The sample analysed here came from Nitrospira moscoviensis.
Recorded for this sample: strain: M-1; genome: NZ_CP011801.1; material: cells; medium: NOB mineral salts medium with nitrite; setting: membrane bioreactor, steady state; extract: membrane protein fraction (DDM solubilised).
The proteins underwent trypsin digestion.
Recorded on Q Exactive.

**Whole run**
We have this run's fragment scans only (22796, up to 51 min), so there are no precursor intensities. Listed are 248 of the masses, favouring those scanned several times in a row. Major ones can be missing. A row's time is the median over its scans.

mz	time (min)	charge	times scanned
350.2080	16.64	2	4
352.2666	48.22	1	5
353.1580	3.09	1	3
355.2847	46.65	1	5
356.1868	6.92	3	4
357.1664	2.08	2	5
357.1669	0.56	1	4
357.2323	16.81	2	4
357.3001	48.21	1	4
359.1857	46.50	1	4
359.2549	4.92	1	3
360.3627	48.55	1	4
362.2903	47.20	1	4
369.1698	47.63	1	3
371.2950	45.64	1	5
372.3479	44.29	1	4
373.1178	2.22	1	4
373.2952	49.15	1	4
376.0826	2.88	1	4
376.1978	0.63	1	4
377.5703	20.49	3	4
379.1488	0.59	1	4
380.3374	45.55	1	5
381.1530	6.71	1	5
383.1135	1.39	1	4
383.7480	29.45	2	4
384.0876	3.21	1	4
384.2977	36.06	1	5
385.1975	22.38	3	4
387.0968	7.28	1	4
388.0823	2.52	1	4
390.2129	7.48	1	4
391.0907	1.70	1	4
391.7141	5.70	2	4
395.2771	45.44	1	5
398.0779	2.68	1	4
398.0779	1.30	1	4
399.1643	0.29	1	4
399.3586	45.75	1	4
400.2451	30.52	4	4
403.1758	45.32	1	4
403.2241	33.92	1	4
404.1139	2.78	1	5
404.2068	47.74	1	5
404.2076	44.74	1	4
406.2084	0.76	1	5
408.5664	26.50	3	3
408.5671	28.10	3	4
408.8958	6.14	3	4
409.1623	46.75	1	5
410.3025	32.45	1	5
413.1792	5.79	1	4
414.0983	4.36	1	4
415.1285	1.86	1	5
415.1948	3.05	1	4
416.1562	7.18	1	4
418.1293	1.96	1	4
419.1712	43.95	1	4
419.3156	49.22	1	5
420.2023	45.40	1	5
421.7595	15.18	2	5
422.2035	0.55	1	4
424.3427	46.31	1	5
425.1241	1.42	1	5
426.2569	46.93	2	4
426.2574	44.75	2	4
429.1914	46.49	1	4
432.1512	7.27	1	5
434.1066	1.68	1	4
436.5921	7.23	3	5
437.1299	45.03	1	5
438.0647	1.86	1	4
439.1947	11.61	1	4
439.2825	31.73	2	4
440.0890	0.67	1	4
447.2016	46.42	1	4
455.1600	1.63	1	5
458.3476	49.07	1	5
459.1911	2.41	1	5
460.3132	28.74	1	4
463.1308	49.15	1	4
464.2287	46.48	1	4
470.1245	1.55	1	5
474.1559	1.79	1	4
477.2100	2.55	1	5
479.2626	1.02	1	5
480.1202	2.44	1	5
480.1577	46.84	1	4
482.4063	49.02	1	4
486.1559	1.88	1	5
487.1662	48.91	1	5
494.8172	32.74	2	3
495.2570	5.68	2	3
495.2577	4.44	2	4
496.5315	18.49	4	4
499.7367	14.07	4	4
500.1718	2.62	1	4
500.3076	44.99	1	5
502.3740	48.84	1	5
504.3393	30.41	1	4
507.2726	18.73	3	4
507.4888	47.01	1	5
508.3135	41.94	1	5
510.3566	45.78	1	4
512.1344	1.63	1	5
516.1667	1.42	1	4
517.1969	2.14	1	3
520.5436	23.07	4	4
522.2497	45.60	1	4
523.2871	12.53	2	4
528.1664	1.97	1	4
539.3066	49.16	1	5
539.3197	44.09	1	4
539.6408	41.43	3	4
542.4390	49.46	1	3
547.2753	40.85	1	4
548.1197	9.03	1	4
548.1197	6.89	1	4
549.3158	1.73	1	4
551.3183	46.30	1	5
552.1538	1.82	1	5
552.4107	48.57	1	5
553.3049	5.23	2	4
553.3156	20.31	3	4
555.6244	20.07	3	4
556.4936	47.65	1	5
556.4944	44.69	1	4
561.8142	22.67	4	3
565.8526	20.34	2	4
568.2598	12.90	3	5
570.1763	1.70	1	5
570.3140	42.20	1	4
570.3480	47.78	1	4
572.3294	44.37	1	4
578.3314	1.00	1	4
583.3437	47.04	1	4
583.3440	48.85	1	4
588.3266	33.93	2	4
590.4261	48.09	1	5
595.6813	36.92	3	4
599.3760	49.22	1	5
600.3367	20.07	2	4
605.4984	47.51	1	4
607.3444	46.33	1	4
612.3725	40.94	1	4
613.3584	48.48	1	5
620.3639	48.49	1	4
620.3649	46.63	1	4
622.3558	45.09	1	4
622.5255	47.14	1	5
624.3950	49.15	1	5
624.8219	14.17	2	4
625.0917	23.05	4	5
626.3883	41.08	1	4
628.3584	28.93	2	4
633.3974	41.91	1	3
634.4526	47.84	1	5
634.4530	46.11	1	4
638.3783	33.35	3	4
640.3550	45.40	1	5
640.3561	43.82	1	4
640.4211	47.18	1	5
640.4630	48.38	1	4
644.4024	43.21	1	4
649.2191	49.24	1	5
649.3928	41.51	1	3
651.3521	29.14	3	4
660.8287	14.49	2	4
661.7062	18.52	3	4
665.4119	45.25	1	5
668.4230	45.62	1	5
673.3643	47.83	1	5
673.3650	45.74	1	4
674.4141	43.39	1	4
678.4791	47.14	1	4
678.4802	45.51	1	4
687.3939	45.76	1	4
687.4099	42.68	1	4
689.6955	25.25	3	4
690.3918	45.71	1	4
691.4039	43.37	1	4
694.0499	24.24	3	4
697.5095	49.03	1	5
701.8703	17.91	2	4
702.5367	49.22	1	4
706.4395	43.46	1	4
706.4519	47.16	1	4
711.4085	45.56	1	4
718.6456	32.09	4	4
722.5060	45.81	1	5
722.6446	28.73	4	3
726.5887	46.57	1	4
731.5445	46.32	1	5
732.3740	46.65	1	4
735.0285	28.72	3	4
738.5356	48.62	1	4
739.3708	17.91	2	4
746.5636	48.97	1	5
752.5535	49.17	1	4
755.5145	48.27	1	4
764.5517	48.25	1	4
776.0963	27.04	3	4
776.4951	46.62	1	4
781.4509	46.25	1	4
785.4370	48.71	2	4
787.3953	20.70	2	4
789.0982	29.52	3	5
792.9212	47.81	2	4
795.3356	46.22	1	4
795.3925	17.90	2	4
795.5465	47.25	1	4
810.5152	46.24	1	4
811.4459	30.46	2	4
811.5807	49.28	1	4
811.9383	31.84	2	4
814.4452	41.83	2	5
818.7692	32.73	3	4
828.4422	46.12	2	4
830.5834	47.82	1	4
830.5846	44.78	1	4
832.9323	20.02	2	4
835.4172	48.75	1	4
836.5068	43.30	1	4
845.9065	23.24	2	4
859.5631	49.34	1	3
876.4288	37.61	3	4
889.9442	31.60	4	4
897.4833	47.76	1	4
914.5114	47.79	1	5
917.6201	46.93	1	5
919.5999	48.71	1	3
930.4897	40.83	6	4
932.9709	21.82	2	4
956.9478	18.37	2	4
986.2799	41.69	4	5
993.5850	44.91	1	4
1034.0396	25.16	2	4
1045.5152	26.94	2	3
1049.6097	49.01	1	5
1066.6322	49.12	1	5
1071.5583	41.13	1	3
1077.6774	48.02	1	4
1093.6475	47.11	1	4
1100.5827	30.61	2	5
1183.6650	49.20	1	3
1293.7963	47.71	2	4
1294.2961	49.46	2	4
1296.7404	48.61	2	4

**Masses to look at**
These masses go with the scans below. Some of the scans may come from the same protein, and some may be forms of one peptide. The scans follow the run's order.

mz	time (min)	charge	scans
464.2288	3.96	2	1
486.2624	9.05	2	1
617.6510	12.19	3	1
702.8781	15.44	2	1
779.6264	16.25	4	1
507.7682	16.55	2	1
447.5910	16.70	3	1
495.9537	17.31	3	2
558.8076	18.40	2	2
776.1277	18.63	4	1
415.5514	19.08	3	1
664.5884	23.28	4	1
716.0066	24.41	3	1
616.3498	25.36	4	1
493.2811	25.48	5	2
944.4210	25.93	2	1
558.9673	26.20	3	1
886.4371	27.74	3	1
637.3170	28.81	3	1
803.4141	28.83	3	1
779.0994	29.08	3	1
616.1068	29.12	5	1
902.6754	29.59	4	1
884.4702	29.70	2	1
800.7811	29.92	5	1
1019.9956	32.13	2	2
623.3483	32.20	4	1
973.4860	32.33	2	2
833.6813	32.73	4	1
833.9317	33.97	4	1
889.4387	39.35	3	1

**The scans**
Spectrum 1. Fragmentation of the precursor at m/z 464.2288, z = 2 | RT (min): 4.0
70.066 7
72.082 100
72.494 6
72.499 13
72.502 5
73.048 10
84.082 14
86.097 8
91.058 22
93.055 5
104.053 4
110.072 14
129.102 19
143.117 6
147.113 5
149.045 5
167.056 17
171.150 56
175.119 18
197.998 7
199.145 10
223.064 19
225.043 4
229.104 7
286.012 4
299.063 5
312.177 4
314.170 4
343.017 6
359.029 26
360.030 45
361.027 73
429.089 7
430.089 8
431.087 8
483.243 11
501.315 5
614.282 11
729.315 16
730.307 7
Assigned peaks:
y(1) +R 175.119
y(2) +H 312.177
y(4) +GN 483.243
y(5) +M 614.282
y(6) +D 729.315
b(2) +VV 199.145
b(3) +D 314.170
a(2) 171.150
immonium V 72.082
immonium M 104.053
immonium H 110.072
First choice: VVDMGNHR (98%)
From: Putative NHL repeat protein (NITMOv2_1342, A0A0K2G9Z7)

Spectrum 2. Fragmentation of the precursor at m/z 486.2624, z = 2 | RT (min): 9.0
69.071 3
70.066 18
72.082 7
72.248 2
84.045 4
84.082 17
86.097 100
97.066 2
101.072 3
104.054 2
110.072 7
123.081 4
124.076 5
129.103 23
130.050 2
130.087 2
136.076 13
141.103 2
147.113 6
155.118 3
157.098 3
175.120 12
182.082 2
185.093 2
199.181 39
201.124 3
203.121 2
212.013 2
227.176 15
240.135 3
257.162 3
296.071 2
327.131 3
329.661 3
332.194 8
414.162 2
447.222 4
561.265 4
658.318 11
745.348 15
Assigned peaks:
y(1) +K 147.113
y(3) +GQ 332.194
y(4) +D 447.222
y(5) +N 561.265
y(6) +P 658.318
y(6)++ 329.661
y(7) +S 745.348
b(2) +IL 227.176
y(1)-H2O 129.103
y(1)-NH3 130.087
y(2)-H2O 257.162
a(2) 199.181
int. SP-CO 157.098
int. SP 185.093
int. LS 201.124
int. PND 327.131
int. SPND 414.162
immonium P 70.066
immonium Q-NH3 84.045
immonium K-NH3 84.082
immonium L/I 86.097
immonium Q 101.072
First choice: ILSPNDGQK (99%)
From: Putative NHL repeat protein (NITMOv2_1342, A0A0K2G9Z7)

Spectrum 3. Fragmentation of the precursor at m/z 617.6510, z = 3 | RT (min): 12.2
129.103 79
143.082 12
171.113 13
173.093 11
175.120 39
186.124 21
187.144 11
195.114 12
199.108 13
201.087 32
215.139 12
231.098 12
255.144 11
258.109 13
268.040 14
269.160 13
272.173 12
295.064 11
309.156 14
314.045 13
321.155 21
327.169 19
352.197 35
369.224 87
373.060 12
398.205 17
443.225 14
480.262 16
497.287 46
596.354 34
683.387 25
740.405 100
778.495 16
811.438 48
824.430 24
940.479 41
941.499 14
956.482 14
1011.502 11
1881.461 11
Assigned peaks:
y(1) +R 175.120
y(2) +P 272.173
y(3) +P 369.224
y(4) +Q 497.287
y(5) +V 596.354
y(6) +S 683.387
y(7) +G 740.405
y(8) +A 811.438
y(9) +E 940.479
y(10) +A 1011.502
b(2) +GK 186.124
b(4) +QE 443.225
y(2)-NH3 255.144
y(3)-NH3 352.197
y(4)-NH3 480.262
int. AA 143.082
int. PT-CO 171.113
int. AE-CO 173.093
int. PP 195.114
int. PT 199.108
int. AE 201.087
int. QE 258.109
int. PTQ-H2O 309.156
int. PTQ 327.169
int. PTQA 398.205
First choice: GKQEPTQAAEAGSVQPPR (99%)
From: Putative NHL repeat protein (NITMOv2_1342, A0A0K2G9Z7)

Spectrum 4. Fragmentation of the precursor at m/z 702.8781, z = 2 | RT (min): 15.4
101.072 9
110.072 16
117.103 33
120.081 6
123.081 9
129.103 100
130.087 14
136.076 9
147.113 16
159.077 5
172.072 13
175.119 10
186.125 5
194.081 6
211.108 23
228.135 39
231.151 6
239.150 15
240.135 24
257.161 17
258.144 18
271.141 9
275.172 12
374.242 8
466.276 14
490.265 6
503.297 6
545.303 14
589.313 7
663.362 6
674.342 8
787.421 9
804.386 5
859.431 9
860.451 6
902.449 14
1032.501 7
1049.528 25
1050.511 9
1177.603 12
Assigned peaks:
y(1) +K 147.113
y(2) +Q 275.172
y(3) +V 374.242
y(5) +GN 545.303
y(6) +E 674.342
y(7) +L 787.421
y(8) +D 902.449
y(9) +F 1049.528
y(10) +K 1177.603
y(10)++ 589.313
b(2) +VQ 228.135
b(4) +KF 503.297
b(7) +DLE 860.451
y(1)-H2O 129.103
y(1)-NH3 130.087
y(2)-H2O 257.161
y(2)-NH3 258.144
y(9)-NH3 1032.501
b(2)-NH3 211.108
int. GN 172.072
int. GNV 271.141
immonium Q 101.072
immonium F 120.081
First choice: VQKFDLEGNVQK (99%)
From: Putative NHL repeat protein (NITMOv2_1342, A0A0K2G9Z7)

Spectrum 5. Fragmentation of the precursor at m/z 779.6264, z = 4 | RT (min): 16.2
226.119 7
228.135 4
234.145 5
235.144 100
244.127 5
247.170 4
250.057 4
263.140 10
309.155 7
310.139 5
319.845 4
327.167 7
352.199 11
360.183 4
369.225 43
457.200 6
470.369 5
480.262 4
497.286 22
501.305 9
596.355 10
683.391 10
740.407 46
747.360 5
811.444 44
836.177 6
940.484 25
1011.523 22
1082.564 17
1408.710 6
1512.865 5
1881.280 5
Relative to scan 3, the neutral mass is about 1264.55 Da heavier. The peaks in common include scan 3's y(3), y(4), y(5), y(6), y(7), y(8), y(9) and y(10).
Assigned peaks:
y(3) +PPR 369.225
y(4) +Q 497.286
y(5) +V 596.355
y(6) +S 683.391
y(7) +G 740.407
y(8) +A 811.444
y(9) +E 940.484
y(10) +A 1011.523
y(11) +A 1082.564
y(14) +PTQ 1408.710
b(2) +YV 263.140
y(3)-NH3 352.199
y(4)-NH3 480.262
a(2) 235.144
int. QP 226.119
int. VQ 228.135
int. PTQ-H2O 309.155
int. PTQ 327.167
First choice: YVPTEEEM(ox)NRGKQEPTQAAEAGSVQPPR (90%)
From: Putative NHL repeat protein (NITMOv2_1342, A0A0K2G9Z7)

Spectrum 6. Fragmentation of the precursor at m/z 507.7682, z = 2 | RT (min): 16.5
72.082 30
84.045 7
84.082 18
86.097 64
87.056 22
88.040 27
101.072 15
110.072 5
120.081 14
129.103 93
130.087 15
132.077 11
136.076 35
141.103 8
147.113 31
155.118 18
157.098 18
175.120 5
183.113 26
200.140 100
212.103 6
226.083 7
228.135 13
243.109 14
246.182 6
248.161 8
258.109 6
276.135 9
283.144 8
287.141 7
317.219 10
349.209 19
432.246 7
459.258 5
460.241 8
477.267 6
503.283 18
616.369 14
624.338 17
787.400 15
Assigned peaks:
y(1) +K 147.113
y(2) +T 248.161
y(3) +T 349.209
y(4) +Q 477.267
y(5) +F 624.338
y(6) +Y 787.400
b(2) +NL 228.135
y(1)-H2O 129.103
y(1)-NH3 130.087
y(4)-H2O 459.258
y(4)-NH3 460.241
a(1) 87.056
a(2) 200.140
int. FQ 276.135
immonium Q-NH3 84.045
immonium K-NH3 84.082
immonium L/I 86.097
immonium Q 101.072
immonium F 120.081
immonium Y 136.076
First choice: NLYFQTTK (99%)
From: Putative NHL repeat protein (NITMOv2_1342, A0A0K2G9Z7)

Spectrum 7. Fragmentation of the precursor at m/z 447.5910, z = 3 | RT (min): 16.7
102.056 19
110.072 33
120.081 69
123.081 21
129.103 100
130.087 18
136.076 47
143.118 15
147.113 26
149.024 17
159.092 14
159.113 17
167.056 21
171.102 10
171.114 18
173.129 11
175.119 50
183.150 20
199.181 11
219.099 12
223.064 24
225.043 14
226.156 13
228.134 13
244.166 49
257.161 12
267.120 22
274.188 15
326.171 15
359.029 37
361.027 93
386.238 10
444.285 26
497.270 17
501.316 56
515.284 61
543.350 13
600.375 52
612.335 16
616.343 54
Assigned peaks:
y(1) +R 175.119
y(2) +V 274.188
y(5) +GGL 501.316
y(6) +D 616.343
b(4) 386.238
b(5) +E 515.284
b(6) +P 612.335
y(2)-NH3 257.161
b(5)-H2O 497.270
int. GGL 228.134
int. PLD 326.171
immonium E 102.056
First choice: KSVAEPLDGGLVR (99%)
From: Uncharacterized protein (NITMOv2_0249, A0A0K2G6W1)

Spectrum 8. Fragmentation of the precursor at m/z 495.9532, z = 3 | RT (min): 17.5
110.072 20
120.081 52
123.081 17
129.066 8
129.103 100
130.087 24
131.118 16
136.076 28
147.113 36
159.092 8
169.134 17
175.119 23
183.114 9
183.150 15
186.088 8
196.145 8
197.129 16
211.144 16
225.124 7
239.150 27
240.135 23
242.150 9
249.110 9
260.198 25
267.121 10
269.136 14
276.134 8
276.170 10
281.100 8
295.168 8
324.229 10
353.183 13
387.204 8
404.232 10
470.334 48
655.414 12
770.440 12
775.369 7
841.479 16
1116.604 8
Assigned peaks:
y(1) +K 147.113
y(2) +L 260.198
y(4) +PL 470.334
y(6) +GQ 655.414
y(7) +D 770.440
y(8) +A 841.479
y(10) +FQ 1116.604
b(2) +IQ 242.150
y(1)-H2O 129.103
y(1)-NH3 130.087
b(2)-NH3 225.124
int. PLL 324.229
int. QKF 404.232
immonium F 120.081
First choice: IQKFQADGQPLLK (99%)
From: Putative NHL repeat protein (NITMOv2_1342, A0A0K2G9Z7)

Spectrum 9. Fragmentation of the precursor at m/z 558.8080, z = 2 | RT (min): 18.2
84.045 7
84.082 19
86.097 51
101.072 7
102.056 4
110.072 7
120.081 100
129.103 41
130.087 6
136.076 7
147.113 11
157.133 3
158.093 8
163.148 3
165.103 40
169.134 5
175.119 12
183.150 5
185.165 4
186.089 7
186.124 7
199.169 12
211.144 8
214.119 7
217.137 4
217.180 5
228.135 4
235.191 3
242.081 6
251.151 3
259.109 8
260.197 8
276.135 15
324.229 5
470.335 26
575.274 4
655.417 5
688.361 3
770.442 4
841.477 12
Relative to scan 8, this peptide measures about 369.24 Da lighter. Shared peaks include that scan's y(1), y(2), y(4), y(6), y(7) and y(8).
Assigned peaks:
y(1) +K 147.113
y(2) +L 260.197
y(4) +PL 470.335
y(6) +GQ 655.417
y(7) +D 770.442
y(8) +A 841.477
b(2) +FQ 276.135
y(1)-H2O 129.103
y(1)-NH3 130.087
b(2)-NH3 259.109
int. GQ-CO 158.093
int. PL-CO 183.150
int. GQ 186.089
int. PL 211.144
int. PLL 324.229
immonium Q-NH3 84.045
immonium K-NH3 84.082
immonium L/I 86.097
immonium Q 101.072
immonium F 120.081
First choice: FQADGQPLLK (99%)
From: Putative NHL repeat protein (NITMOv2_1342, A0A0K2G9Z7)

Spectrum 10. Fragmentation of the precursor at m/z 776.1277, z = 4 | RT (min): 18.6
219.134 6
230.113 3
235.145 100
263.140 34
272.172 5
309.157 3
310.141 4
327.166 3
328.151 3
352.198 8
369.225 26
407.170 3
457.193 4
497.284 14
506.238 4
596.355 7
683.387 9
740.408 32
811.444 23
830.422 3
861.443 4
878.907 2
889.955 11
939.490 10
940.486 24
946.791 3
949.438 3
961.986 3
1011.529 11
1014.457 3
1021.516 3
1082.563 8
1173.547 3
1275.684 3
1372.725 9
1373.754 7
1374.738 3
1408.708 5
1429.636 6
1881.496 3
Assigned peaks:
y(2) +PR 272.172
y(3) +P 369.225
y(4) +Q 497.284
y(5) +V 596.355
y(6) +S 683.387
y(7) +G 740.408
y(8) +A 811.444
y(9) +E 940.486
y(10) +A 1011.529
y(11) +A 1082.563
b(2) +YV 263.140
y(3)-NH3 352.198
a(2) 235.145
int. TQ 230.113
int. PTQ-H2O 309.157
int. PTE-H2O 310.141
int. PTQ 327.166
int. PTE 328.151
int. PTEE 457.193
First choice: YVPTEEEMNRGKQEPTQAAEAGSVQPPR picked at isotope +2 (70%) or YVPTEEEMN(deam)RGKQEPTQAAEAGSVQPPR picked at isotope +1 (15%) or none of these (15%)
Deamidation and a 13C precursor both add about 1 Da.
From: Putative NHL repeat protein (NITMOv2_1342, A0A0K2G9Z7)

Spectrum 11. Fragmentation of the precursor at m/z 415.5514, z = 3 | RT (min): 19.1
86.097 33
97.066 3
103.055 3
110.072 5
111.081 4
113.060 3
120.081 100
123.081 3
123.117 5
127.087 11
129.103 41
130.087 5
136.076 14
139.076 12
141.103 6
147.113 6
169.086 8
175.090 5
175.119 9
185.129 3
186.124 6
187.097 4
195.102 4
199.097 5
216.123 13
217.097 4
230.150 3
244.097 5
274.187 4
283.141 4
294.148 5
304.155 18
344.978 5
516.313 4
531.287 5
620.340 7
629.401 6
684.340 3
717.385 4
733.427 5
Assigned peaks:
y(1) +K 147.113
y(2) +M(ox) 294.148
y(6) 684.340
y(1)-H2O 129.103
y(1)-NH3 130.087
y(2)-CH4SO 230.150
y(6)-CH4SO 620.340
y(7)-CH4SO 733.427
int. GK 186.124
immonium L/I 86.097
immonium F 120.081
immonium Y 136.076
First choice: FDGKLGGYLM(ox)K (90%)
From: Putative NHL repeat protein (NITMOv2_1342, A0A0K2G9Z7)

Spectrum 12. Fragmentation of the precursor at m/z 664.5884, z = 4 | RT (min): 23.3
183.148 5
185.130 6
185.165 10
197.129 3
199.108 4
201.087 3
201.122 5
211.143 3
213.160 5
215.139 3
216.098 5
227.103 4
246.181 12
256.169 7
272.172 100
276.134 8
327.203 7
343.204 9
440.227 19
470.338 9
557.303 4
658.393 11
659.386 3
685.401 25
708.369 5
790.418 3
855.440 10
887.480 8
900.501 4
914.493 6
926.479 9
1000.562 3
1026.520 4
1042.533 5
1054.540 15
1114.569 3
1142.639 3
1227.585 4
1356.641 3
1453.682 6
Assigned peaks: -
First choice: none found

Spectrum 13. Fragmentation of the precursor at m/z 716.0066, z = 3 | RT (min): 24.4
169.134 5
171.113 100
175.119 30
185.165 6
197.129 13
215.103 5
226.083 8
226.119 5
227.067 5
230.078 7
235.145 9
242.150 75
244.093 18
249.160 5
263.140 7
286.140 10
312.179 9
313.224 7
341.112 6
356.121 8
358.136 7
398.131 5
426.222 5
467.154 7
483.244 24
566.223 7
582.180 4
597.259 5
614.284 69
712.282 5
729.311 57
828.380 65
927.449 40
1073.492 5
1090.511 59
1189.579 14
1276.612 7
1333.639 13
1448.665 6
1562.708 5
Relative to scan 1, this peptide measures about 1218.55 Da heavier. Recurring here: that scan's y(1), y(2), y(4), y(5) and y(6).
Assigned peaks:
y(1) +R 175.119
y(2) +H 312.179
y(3) +N 426.222
y(4) +G 483.244
y(5) +M 614.284
y(6) +D 729.311
y(7) +V 828.380
y(8) +V 927.449
y(9) +Y 1090.511
y(10) +V 1189.579
y(11) +S 1276.612
y(12) +G 1333.639
y(13) +D 1448.665
y(14) +N 1562.708
b(2) +GI 171.113
b(3) +A 242.150
y(5)-NH3 597.259
y(6)-NH3 712.282
y(9)-NH3 1073.492
int. VD 215.103
int. ND 230.078
int. VY-CO 235.145
int. DQ 244.093
int. VY 263.140
int. AVD 286.140
int. DQN 358.136
First choice: GIAVDQNDGSVYVVDMGNHR (99%)
From: Putative NHL repeat protein (NITMOv2_1342, A0A0K2G9Z7)

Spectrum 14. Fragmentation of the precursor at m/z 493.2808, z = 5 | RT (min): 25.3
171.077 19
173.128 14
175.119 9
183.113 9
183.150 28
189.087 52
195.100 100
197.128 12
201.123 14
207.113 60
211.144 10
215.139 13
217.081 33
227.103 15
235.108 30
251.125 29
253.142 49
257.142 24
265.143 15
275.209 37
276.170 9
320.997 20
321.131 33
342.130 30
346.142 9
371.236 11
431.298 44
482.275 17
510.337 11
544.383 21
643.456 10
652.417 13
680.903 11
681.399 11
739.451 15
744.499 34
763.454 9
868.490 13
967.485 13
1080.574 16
Assigned peaks:
y(2) +KK 275.209
y(4) +GV 431.298
y(5) +I 544.383
y(6) +V 643.456
y(7) +T 744.499
y(9)++ +FK 510.337
y(12)++ +PED 680.903
b(2) +FS 235.108
b(3)-H2O 346.142
a(2) 207.113
int. PED 342.130
y(12)++ isotope 681.399
First choice: FSELTRPIASPEDFKTVIGVKK (90%)
From: Putative NHL repeat protein (NITMOv2_1342, A0A0K2G9Z7)

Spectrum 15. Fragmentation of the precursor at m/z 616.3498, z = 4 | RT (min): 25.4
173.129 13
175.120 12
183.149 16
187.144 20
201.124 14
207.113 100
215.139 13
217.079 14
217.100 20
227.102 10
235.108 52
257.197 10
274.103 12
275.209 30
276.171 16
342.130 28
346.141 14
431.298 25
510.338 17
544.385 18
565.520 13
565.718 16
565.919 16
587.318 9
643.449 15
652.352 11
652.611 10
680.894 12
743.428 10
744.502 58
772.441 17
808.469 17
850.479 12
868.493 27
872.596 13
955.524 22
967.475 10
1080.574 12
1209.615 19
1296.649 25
The same neutral mass as scan 14, at another charge and at about the same time. Recurring here: scan 14's b(2), y(2), y(4), y(5), y(6), y(7), y(9)++ and y(12)++.
Assigned peaks:
y(2) +KK 275.209
y(4) +GV 431.298
y(5) +I 544.385
y(6) +V 643.449
y(7) +T 744.502
y(8) +K 872.596
y(9)++ +F 510.338
y(12)++ +PED 680.894
y(20)+++ 743.428
y(21)+++ +S 772.441
b(2) +FS 235.108
y(2)-H2O 257.197
b(2)-H2O 217.100
b(3)-H2O 346.141
a(2) 207.113
int. TV-CO 173.129
int. LT-CO 187.144
int. TV 201.124
int. LT 215.139
int. PE 227.102
int. FK 276.171
int. PED 342.130
First choice: FSELTRPIASPEDFKTVIGVKK (90%)
From: Putative NHL repeat protein (NITMOv2_1342, A0A0K2G9Z7)

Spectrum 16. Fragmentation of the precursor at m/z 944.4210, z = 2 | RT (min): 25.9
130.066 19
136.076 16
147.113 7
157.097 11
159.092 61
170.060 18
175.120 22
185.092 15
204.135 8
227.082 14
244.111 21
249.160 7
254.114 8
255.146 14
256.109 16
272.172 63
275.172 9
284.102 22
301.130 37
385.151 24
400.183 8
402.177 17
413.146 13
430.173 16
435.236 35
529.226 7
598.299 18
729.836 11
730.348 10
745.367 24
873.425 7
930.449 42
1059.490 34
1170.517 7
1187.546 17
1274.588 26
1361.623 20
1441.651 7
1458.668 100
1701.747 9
Assigned peaks:
y(1) +R 175.120
y(2) +P 272.172
y(3) +Y 435.236
y(4) +Y 598.299
y(5) +F 745.367
y(6) +Q 873.425
y(7) +G 930.449
y(8) +E 1059.490
y(9) +Q 1187.546
y(10) +S 1274.588
y(11) +S 1361.623
y(12) +P 1458.668
y(12)++ 729.836
y(15) +GGE 1701.747
b(2) +WG 244.111
b(3) +G 301.130
b(4) +E 430.173
y(2)-NH3 255.146
y(9)-NH3 1170.517
y(12)-NH3 1441.651
a(4) 402.177
int. PS-CO 157.097
int. PS 185.092
int. PSSQ 400.183
int. PSSQE 529.226
immonium Y 136.076
immonium W 159.092
First choice: WGGEPSSQEGQFYYPR (99%)
From: Putative NHL repeat protein (NITMOv2_1342, A0A0K2G9Z7)

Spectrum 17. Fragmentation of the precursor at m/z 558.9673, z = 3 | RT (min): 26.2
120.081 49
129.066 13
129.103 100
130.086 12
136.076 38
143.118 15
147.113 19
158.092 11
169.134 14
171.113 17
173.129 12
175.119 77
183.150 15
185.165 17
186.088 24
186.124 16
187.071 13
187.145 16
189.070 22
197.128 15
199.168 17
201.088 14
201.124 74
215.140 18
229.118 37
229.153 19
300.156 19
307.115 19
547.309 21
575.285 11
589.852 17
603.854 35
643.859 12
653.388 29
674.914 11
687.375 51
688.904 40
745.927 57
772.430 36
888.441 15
Assigned peaks:
y(1) +R 175.119
y(10)++ 643.859
y(11)++ +S 687.375
y(13)++ +GL 772.430
b(2) +MG 189.070
y(1)-NH3 158.092
First choice: MGLSTEQIRLEIER (90%)
From: Negative regulator of genetic competence ClpC/MecB (clpC, A0A0K2GD33)

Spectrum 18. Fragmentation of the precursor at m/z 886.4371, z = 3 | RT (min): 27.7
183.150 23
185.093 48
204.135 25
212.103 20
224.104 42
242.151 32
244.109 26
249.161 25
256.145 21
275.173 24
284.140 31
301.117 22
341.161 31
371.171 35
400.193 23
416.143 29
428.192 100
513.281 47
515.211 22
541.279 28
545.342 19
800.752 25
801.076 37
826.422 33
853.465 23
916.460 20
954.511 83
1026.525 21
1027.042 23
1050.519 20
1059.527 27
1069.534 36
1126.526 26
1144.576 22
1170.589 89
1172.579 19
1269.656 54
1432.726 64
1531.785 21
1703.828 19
Assigned peaks:
y(4) 545.342
y(7) +GNH 853.465
y(8) +T 954.511
y(9) +D 1069.534
y(10) +T 1170.589
y(11) +V 1269.656
y(12) +Y 1432.726
y(13) +V 1531.785
y(15) +GD 1703.828
y(17)++ +GA 916.460
b(2) +SP 185.093
b(3) +W 371.171
b(4) +G 428.192
b(5) +I 541.279
b(8) +AVD 826.422
b(12) 1126.526
y(20)-NH3++ 1050.519
a(5) 513.281
int. GIA 242.151
int. WG 244.109
int. PW-CO 256.145
int. PW 284.140
int. DGAG 301.117
int. PWG 341.161
First choice: SPWGIAVDGAGDVYVTDTGNHRIEK (99%)
From: Putative NHL repeat protein (NITMOv2_1342, A0A0K2G9Z7)

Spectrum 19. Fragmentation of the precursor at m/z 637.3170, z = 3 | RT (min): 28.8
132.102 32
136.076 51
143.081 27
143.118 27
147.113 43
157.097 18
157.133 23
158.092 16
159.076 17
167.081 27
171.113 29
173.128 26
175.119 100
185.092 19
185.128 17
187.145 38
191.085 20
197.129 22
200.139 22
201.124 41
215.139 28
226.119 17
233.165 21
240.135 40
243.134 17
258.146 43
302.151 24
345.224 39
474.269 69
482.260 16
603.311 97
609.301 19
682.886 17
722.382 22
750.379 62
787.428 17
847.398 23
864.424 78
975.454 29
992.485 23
Assigned peaks:
y(1) +R 175.119
y(3) +AV 345.224
y(4) +E 474.269
y(5) +E 603.311
y(6) +F 750.379
y(7) +N 864.424
y(8) +Q 992.485
b(2) +EK 258.146
b(7) 787.428
y(1)-NH3 158.092
y(7)-NH3 847.398
y(8)-NH3 975.454
b(2)-H2O 240.135
b(3)-H2O++ 185.092
b(4)-H2O 482.260
int. AV-CO 143.118
int. AV 171.113
int. LS-CO 173.128
int. LS 201.124
int. EL-CO 215.139
int. EL 243.134
First choice: EKELSISMQNFEEAVR (99%)
From: Negative regulator of genetic competence ClpC/MecB (clpC, A0A0K2GD33)

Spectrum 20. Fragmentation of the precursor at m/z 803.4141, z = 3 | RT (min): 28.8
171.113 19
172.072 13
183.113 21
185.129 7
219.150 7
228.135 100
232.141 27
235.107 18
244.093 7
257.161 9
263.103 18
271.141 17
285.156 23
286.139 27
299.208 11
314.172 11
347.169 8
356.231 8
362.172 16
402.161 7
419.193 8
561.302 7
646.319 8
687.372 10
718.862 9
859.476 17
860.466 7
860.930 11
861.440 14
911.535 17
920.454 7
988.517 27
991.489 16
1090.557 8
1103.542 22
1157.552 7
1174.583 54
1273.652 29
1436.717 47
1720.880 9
Assigned peaks:
y(7) 859.476
y(8) +E 988.517
y(9) +D 1103.542
y(10) +A 1174.583
y(11) +V 1273.652
y(12) +Y 1436.717
y(12)++ 718.862
y(15) +GNI 1720.880
y(15)++ 860.930
b(3) +GVA 228.135
y(2)-H2O 257.161
y(10)-NH3 1157.552
int. VA 171.113
int. GN 172.072
int. DF-CO 235.107
int. DF 263.103
int. VGN 271.141
int. GNI 285.156
int. AVD 286.139
int. VDF 362.172
int. DFVG 419.193
First choice: GVAVDFVGNIYVADESNNRIQK (90%)
From: Putative NHL repeat protein (NITMOv2_1342, A0A0K2G9Z7)
Probably co-isolated: ASQDLVAMEVTLDGR/2 at m/z 802.90, with y(2) 232.141, y(3) 347.169, b(4) 402.161, y(5) 561.302, y(8) 920.454, y(9) 991.489, y(10) 1090.557

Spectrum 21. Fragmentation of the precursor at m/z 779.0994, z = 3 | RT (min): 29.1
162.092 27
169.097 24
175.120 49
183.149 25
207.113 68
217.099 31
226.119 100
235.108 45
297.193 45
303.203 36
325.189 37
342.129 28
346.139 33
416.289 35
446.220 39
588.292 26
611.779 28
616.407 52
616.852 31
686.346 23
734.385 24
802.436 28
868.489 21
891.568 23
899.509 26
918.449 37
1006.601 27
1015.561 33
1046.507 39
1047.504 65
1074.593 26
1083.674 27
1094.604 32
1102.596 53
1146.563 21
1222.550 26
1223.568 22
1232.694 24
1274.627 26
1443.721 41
Assigned peaks:
y(3) +GVK 303.203
y(4) +I 416.289
y(6) +TV 616.407
y(8) +FK 891.568
y(9) +D 1006.601
y(11) +PE 1232.694
y(11)++ 616.852
b(2) +FS 235.108
b(6) 734.385
b(9) +PIA 1015.561
b(10) +S 1102.596
b(13) +PED 1443.721
b(20)++ 1094.604
b(2)-H2O 217.099
b(3)-H2O 346.139
a(2) 207.113
a(10) 1074.593
int. PED 342.129
First choice: FSELTRPIASPEDFKTVIGVK picked at isotope +1 (99%)
From: Putative NHL repeat protein (NITMOv2_1342, A0A0K2G9Z7)

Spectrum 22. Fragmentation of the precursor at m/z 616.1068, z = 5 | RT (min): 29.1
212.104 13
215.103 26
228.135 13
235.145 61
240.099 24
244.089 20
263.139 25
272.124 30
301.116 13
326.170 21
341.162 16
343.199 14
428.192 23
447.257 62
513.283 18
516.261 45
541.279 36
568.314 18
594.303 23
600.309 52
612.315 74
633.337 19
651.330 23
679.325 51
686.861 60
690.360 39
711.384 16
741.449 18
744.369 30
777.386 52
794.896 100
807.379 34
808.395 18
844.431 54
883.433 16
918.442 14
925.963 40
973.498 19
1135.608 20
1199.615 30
Assigned peaks:
y(11)++ 686.861
y(12)++ +D 744.369
y(13)++ +T 794.896
y(14)++ +V 844.431
y(15)++ +Y 925.963
b(4) 428.192
b(5) +I 541.279
b(6) +A 612.315
b(7) +V 711.384
b(9) +DG 883.433
b(6)-H2O 594.303
b(8)-H2O 808.395
a(5) 513.283
int. VDG 272.124
int. DGAG 301.116
int. PWG 341.162
First choice: SPWGIAVDGAGDVYVTDTGNHRIEKFDR picked at isotope +1 (90%)
From: Putative NHL repeat protein (NITMOv2_1342, A0A0K2G9Z7)

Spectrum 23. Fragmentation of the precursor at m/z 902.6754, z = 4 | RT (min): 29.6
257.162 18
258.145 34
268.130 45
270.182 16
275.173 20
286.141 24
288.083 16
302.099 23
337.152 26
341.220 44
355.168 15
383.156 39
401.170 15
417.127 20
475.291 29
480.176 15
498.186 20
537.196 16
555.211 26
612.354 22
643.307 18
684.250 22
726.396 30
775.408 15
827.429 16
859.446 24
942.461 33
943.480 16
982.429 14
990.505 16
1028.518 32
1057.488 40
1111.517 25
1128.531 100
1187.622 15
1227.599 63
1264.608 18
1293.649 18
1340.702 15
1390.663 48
Assigned peaks:
y(2) +QK 275.173
y(4) +SI 475.291
y(5) +H 612.354
y(6) +N 726.396
y(8) +TD 942.461
y(9) +D 1057.488
y(10) +A 1128.531
y(11) +V 1227.599
y(12) +Y 1390.663
b(3) +EGV 286.141
b(4) +D 401.170
y(2)-H2O 257.162
y(10)-NH3 1111.517
b(3)-H2O 268.130
b(4)-H2O 383.156
b(5)-H2O 498.186
b(6)-H2O 555.211
b(7)-H2O 684.250
a(3) 258.145
int. DDG 288.083
int. DGE 302.099
int. DDGE 417.127
First choice: EGVDDGEFSSPTGIALDKDGNIYVADTDNHSIQK (90%)
From: Putative NHL repeat protein (NITMOv2_1342, A0A0K2G9Z7)

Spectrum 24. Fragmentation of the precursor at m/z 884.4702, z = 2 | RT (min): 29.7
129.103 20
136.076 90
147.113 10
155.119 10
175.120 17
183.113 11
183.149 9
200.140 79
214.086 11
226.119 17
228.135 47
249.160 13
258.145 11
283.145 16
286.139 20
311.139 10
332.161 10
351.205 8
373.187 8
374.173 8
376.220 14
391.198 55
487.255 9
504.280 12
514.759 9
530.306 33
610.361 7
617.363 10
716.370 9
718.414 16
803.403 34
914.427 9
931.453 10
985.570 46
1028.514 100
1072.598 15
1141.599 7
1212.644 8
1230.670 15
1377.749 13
Assigned peaks:
y(1) +K 147.113
y(4) +GAT 376.220
y(5) +Q 504.280
y(6) +L 617.363
y(7) +T 718.414
y(10) +PGL 985.570
y(11) +S 1072.598
y(13) +GT 1230.670
y(14) +F 1377.749
b(2) +NL 228.135
b(3) +Y 391.198
y(1)-H2O 129.103
y(5)-NH3 487.255
b(3)-H2O 373.187
b(3)-NH3 374.173
a(2) 200.140
int. YF-CO 283.145
int. TSP 286.139
int. YF 311.139
int. PGLTLQ 610.361
immonium Y 136.076
First choice: NLYFGTSPGLTLQGATK (99%)
From: Putative NHL repeat protein (NITMOv2_1342, A0A0K2G9Z7)

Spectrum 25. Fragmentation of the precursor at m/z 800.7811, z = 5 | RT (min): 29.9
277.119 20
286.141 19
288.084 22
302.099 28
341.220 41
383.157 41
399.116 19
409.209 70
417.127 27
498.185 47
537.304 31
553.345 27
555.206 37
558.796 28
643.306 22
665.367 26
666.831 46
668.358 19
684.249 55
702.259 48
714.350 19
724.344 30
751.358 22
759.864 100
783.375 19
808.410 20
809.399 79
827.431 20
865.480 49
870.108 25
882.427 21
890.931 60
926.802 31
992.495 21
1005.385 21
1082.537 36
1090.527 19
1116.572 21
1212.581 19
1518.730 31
Assigned peaks:
y(3) +FDK 409.209
y(4) +K 537.304
y(5) +Q 665.367
y(7) +SI 865.480
y(9) +NH 1116.572
y(9)++ 558.796
y(11)++ +TD 666.831
y(12)++ +D 724.344
y(13) +A 1518.730
y(13)++ 759.864
y(14)++ +V 809.399
y(15)++ +Y 890.931
y(19)++ 1090.527
y(27)+++ 992.495
b(3) +EGV 286.141
b(7) 702.259
y(13)-NH3++ 751.358
b(4)-H2O 383.157
b(5)-H2O 498.185
b(6)-H2O 555.206
b(7)-H2O 684.249
b(10)-H2O 1005.385
int. EF 277.119
int. DDG 288.084
int. DGE 302.099
int. DDGE 417.127
First choice: EGVDDGEFSSPTGIALDKDGNIYVADTDNHSIQKFDK picked at isotope +2 (85%) or none of these (15%)
From: Putative NHL repeat protein (NITMOv2_1342, A0A0K2G9Z7)

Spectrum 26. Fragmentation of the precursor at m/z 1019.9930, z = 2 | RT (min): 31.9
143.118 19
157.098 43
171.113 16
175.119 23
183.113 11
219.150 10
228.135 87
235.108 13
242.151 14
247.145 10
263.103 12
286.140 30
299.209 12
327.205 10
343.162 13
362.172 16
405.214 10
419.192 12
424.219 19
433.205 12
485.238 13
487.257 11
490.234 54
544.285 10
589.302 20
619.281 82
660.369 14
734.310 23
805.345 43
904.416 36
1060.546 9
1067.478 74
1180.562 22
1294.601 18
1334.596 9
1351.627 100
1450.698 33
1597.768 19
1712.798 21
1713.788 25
Compared with scan 20, the neutral mass is about 369.25 Da lighter. The peaks in common include scan 20's b(3). Moved by the same mass: scan 20's y(7) to 490.234 (y(4) here), y(8) to 619.281 (y(5) here), y(9) to 734.310 (y(6) here), y(10) to 805.345 (y(7) here), y(11) to 904.416 (y(8) here).
Assigned peaks:
y(1) +R 175.119
y(4) +SNN 490.234
y(5) +E 619.281
y(6) +D 734.310
y(7) +A 805.345
y(8) +V 904.416
y(9) +Y 1067.478
y(10) +I 1180.562
y(11) +N 1294.601
y(12) +G 1351.627
y(13) +V 1450.698
y(14) +F 1597.768
y(15) +D 1712.798
b(2) +GV 157.098
b(3) +A 228.135
b(4) +V 327.205
b(6) +DF 589.302
y(12)-NH3 1334.596
b(5)-H2O 424.219
a(4) 299.209
int. VA-CO 143.118
int. VA 171.113
int. FV-CO 219.150
int. DF-CO 235.108
int. FV 247.145
int. DF 263.103
int. AVD 286.140
int. VDF 362.172
int. DFVG 419.192
y(15) isotope 1713.788
First choice: GVAVDFVGNIYVADESNNR (90%)
From: Putative NHL repeat protein (NITMOv2_1342, A0A0K2G9Z7)

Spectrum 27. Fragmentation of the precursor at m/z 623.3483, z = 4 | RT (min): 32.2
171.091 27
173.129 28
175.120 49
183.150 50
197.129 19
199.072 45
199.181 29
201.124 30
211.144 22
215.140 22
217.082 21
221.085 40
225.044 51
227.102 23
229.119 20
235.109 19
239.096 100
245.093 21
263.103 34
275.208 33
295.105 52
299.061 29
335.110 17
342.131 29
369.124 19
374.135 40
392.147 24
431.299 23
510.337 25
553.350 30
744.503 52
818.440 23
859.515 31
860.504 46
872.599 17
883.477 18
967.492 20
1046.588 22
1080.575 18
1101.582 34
Assigned peaks:
y(2) +KK 275.208
y(4) +GV 431.299
y(7) +TVI 744.503
y(8) +K 872.599
y(9)++ +F 510.337
b(2) +(fo)-FS 263.103
b(3) +E 392.147
b(2)-H2O 245.093
b(3)-H2O 374.135
a(2) 235.109
int. PED 342.131
First choice: (fo)-FSELTRPIASPEDFKTVIGVKK (35%) or none of these (65%)
From: Putative NHL repeat protein (NITMOv2_1342, A0A0K2G9Z7), if the peptide is right

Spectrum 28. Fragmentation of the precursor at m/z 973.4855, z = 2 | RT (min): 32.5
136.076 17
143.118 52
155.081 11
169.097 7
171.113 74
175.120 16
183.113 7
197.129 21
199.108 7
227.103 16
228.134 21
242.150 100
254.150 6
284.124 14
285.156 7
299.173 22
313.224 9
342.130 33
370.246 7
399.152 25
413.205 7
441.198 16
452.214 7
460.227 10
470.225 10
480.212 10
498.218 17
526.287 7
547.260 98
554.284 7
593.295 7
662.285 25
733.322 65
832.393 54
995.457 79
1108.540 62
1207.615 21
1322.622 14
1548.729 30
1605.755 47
Assigned peaks:
y(1) +R 175.120
y(4) +GNN 460.227
y(5) +S 547.260
y(6) +D 662.285
y(7) +A 733.322
y(8) +V 832.393
y(9) +Y 995.457
y(10) +L 1108.540
y(11) +V 1207.615
y(14) +PED 1548.729
y(15) +G 1605.755
b(2) +GL 171.113
b(3) +A 242.150
a(2) 143.118
int. GP 155.081
int. PE-CO 199.108
int. PE 227.103
int. AVG 228.134
int. VGP 254.150
int. GPE 284.124
int. PED 342.130
int. GPED 399.152
int. PEDV 441.198
int. PEDVL 554.284
immonium Y 136.076
First choice: GLAVGPEDVLYVADSGNNR (99%)
From: Putative NHL repeat protein (NITMOv2_1342, A0A0K2G9Z7)

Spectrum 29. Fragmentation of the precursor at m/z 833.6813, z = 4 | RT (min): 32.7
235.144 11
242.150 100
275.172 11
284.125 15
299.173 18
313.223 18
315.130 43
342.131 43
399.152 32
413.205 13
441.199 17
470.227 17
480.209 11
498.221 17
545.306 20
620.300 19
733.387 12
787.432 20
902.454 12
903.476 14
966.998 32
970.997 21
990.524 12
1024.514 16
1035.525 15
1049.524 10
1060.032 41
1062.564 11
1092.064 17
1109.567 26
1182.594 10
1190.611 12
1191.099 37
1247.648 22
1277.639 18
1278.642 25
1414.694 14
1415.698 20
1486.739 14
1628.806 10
Compared with scan 4, the neutral mass is about 1926.95 Da heavier. The peaks in common include scan 4's y(2), y(5), y(7), y(8) and y(9).
Assigned peaks:
y(2) +QK 275.172
y(5) +GNV 545.306
y(7) +LE 787.432
y(8) +D 902.454
y(9) +F 1049.524
y(17)++ 966.998
y(18)++ +D 1024.514
y(19)++ +A 1060.032
y(20)++ +V 1109.567
y(21)++ +Y 1191.099
y(22)++ +L 1247.648
b(3) +GLA 242.150
b(15) 1486.739
y(21)-NH3++ 1182.594
int. GPE 284.125
int. PED 342.131
int. GPED 399.152
int. PEDV 441.199
First choice: GLAVGPEDVLYVADSGNNRVQKFDLEGNVQK (90%)
From: Putative NHL repeat protein (NITMOv2_1342, A0A0K2G9Z7)
Probably co-isolated: NAELEAQLAAAHSEASGLLTASGER/3 at m/z 832.75, with b(3) 315.130, y(6) 620.300, y(7) 733.387, y(10) 990.524, y(12) 1190.611, y(13) 1277.639, y(14) 1414.694

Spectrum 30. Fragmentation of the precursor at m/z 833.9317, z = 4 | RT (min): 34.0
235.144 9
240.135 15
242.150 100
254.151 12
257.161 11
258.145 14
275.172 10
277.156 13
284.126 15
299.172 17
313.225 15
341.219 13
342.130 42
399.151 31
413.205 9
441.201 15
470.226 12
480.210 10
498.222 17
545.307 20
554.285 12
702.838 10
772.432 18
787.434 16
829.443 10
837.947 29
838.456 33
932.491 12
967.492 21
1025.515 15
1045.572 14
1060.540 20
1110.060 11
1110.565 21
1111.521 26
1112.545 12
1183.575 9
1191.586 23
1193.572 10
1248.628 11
Against scan 29, this peptide measures about 1.00 Da heavier. Recurring here: scan 29's b(3), y(2), y(5) and y(7). Shifted by that mass, divided by the ion's charge: scan 29's y(17)++ to 967.492, y(20)++ to 1110.060, y(21)++ to 1191.586.
Assigned peaks:
y(2) +QK 275.172
y(5) +GNV 545.307
y(7) +LE 787.434
y(14)++ 837.947
y(17)++ +SGN(deam) 967.492
y(20)++ +VAD 1110.060
y(21)++ +Y 1191.586
b(3) +GLA 242.150
b(4) +V 341.219
y(2)-H2O 257.161
y(2)-NH3 258.145
y(14)-NH3++ 829.443
a(4) 313.225
int. VGP 254.151
int. GPE 284.126
int. PED 342.130
int. GPED 399.151
int. PEDV 441.201
int. PEDVL 554.285
y(14)++ isotope 838.456
y(20)++ isotope 1110.565
First choice: GLAVGPEDVLYVADSGN(deam)NRVQKFDLEGNVQK (70%) or GLAVGPEDVLYVADSGNN(deam)RVQKFDLEGNVQK (15%) or none of these (15%)
The site of the modification is ambiguous.
From: Putative NHL repeat protein (NITMOv2_1342, A0A0K2G9Z7)

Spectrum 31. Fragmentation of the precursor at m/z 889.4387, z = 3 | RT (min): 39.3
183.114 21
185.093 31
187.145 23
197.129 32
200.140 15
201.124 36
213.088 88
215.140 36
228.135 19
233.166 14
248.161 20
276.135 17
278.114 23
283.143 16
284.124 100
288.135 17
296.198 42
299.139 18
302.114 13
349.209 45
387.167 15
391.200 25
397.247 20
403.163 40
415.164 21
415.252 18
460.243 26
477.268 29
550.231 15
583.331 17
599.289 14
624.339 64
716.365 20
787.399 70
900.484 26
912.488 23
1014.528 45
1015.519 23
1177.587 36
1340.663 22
Relative to scan 6, the neutral mass is about 1651.77 Da heavier. Shared peaks include that scan's y(2), y(3), y(4), y(5) and y(6).
Assigned peaks:
y(2) +TK 248.161
y(3) +T 349.209
y(4) +Q 477.268
y(5) +F 624.339
y(6) +Y 787.399
y(7) +L 900.484
y(8) +N 1014.528
y(9) +Y 1177.587
y(10) +Y 1340.663
b(2) +VT 201.124
b(4) +IT 415.252
b(6) +WD 716.365
b(8) +PV 912.488
y(4)-NH3 460.243
b(2)-H2O 183.114
b(3)-H2O 296.198
b(4)-H2O 397.247
b(5)-H2O 583.331
int. DP-CO 185.093
int. TI-CO 187.145
int. PV 197.129
int. NL-CO 200.140
int. DP 213.088
int. TI 215.140
int. NL 228.135
int. FQ 276.135
int. YN 278.114
int. PDA 284.124
int. TW 288.135
int. WD 302.114
int. YNL 391.200
int. TWD 403.163
int. PDAM 415.164
First choice: VTITWDPVPDAMYYNLYFQTTK (99%)
From: Putative NHL repeat protein (NITMOv2_1342, A0A0K2G9Z7)

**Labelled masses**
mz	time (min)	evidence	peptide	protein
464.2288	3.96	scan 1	VVDMGNHR	Putative NHL repeat protein (A0A0K2G9Z7)
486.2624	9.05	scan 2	ILSPNDGQK	Putative NHL repeat protein (A0A0K2G9Z7)
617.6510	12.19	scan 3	GKQEPTQAAEAGSVQPPR	Putative NHL repeat protein (A0A0K2G9Z7)
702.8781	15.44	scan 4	VQKFDLEGNVQK	Putative NHL repeat protein (A0A0K2G9Z7)
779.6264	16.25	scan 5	YVPTEEEM(ox)NRGKQEPTQAAEAGSVQPPR	Putative NHL repeat protein (A0A0K2G9Z7)
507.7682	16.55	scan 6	NLYFQTTK	Putative NHL repeat protein (A0A0K2G9Z7)
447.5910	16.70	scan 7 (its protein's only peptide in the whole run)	KSVAEPLDGGLVR	Uncharacterized protein (A0A0K2G6W1) (rests on one peptide)
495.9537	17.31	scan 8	IQKFQADGQPLLK	Putative NHL repeat protein (A0A0K2G9Z7)
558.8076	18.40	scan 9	FQADGQPLLK	Putative NHL repeat protein (A0A0K2G9Z7)
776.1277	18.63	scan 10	YVPTEEEMNRGKQEPTQAAEAGSVQPPR picked at isotope +2 (uncertain)	Putative NHL repeat protein (A0A0K2G9Z7)
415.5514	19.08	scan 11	FDGKLGGYLM(ox)K	Putative NHL repeat protein (A0A0K2G9Z7)
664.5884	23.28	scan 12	unknown	-
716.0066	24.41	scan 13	GIAVDQNDGSVYVVDMGNHR	Putative NHL repeat protein (A0A0K2G9Z7)
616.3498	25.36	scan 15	FSELTRPIASPEDFKTVIGVKK	Putative NHL repeat protein (A0A0K2G9Z7)
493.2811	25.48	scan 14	FSELTRPIASPEDFKTVIGVKK	Putative NHL repeat protein (A0A0K2G9Z7)
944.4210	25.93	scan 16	WGGEPSSQEGQFYYPR	Putative NHL repeat protein (A0A0K2G9Z7)
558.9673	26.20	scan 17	MGLSTEQIRLEIER	clpC
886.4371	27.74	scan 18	SPWGIAVDGAGDVYVTDTGNHRIEK	Putative NHL repeat protein (A0A0K2G9Z7)
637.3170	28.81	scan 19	EKELSISMQNFEEAVR	clpC
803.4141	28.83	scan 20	GVAVDFVGNIYVADESNNRIQK	Putative NHL repeat protein (A0A0K2G9Z7)
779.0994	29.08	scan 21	FSELTRPIASPEDFKTVIGVK picked at isotope +1	Putative NHL repeat protein (A0A0K2G9Z7)
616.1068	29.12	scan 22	SPWGIAVDGAGDVYVTDTGNHRIEKFDR picked at isotope +1	Putative NHL repeat protein (A0A0K2G9Z7)
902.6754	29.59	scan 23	EGVDDGEFSSPTGIALDKDGNIYVADTDNHSIQK	Putative NHL repeat protein (A0A0K2G9Z7)
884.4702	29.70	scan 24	NLYFGTSPGLTLQGATK	Putative NHL repeat protein (A0A0K2G9Z7)
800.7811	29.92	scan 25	EGVDDGEFSSPTGIALDKDGNIYVADTDNHSIQKFDK picked at isotope +2	Putative NHL repeat protein (A0A0K2G9Z7)
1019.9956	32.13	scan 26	GVAVDFVGNIYVADESNNR	Putative NHL repeat protein (A0A0K2G9Z7)
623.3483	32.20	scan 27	(fo)-FSELTRPIASPEDFKTVIGVKK (only a guess)	Putative NHL repeat protein (A0A0K2G9Z7), if the peptide is right
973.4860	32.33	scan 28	GLAVGPEDVLYVADSGNNR	Putative NHL repeat protein (A0A0K2G9Z7)
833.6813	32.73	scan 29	GLAVGPEDVLYVADSGNNRVQKFDLEGNVQK	Putative NHL repeat protein (A0A0K2G9Z7)
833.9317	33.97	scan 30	GLAVGPEDVLYVADSGN(deam)NRVQKFDLEGNVQK (site uncertain)	Putative NHL repeat protein (A0A0K2G9Z7)
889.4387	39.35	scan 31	VTITWDPVPDAMYYNLYFQTTK	Putative NHL repeat protein (A0A0K2G9Z7)

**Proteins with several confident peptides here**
- Scans 1, 2, 3, 4, 5, 6, 8, 9, 10, 11, 13, 14, 15, 16, 18, 20, 21, 22, 23, 24, 25, 26, 28, 29, 30 and 31: 23 peptides of Putative NHL repeat protein (NITMOv2_1342, A0A0K2G9Z7). These scans cover residues 55-76, 82-103, 162-198, 206-252, 293-305, 321-342, 437-464, 489-505, 623-631, 755-765, 829-848 and 888-915 of its 989 residues. Scan 27 may belong here too.
- Scans 17 and 19: 2 peptides of Negative regulator of genetic competence ClpC/MecB (clpC, A0A0K2GD33). These scans cover residues 52-65 and 423-438 of its 808 residues.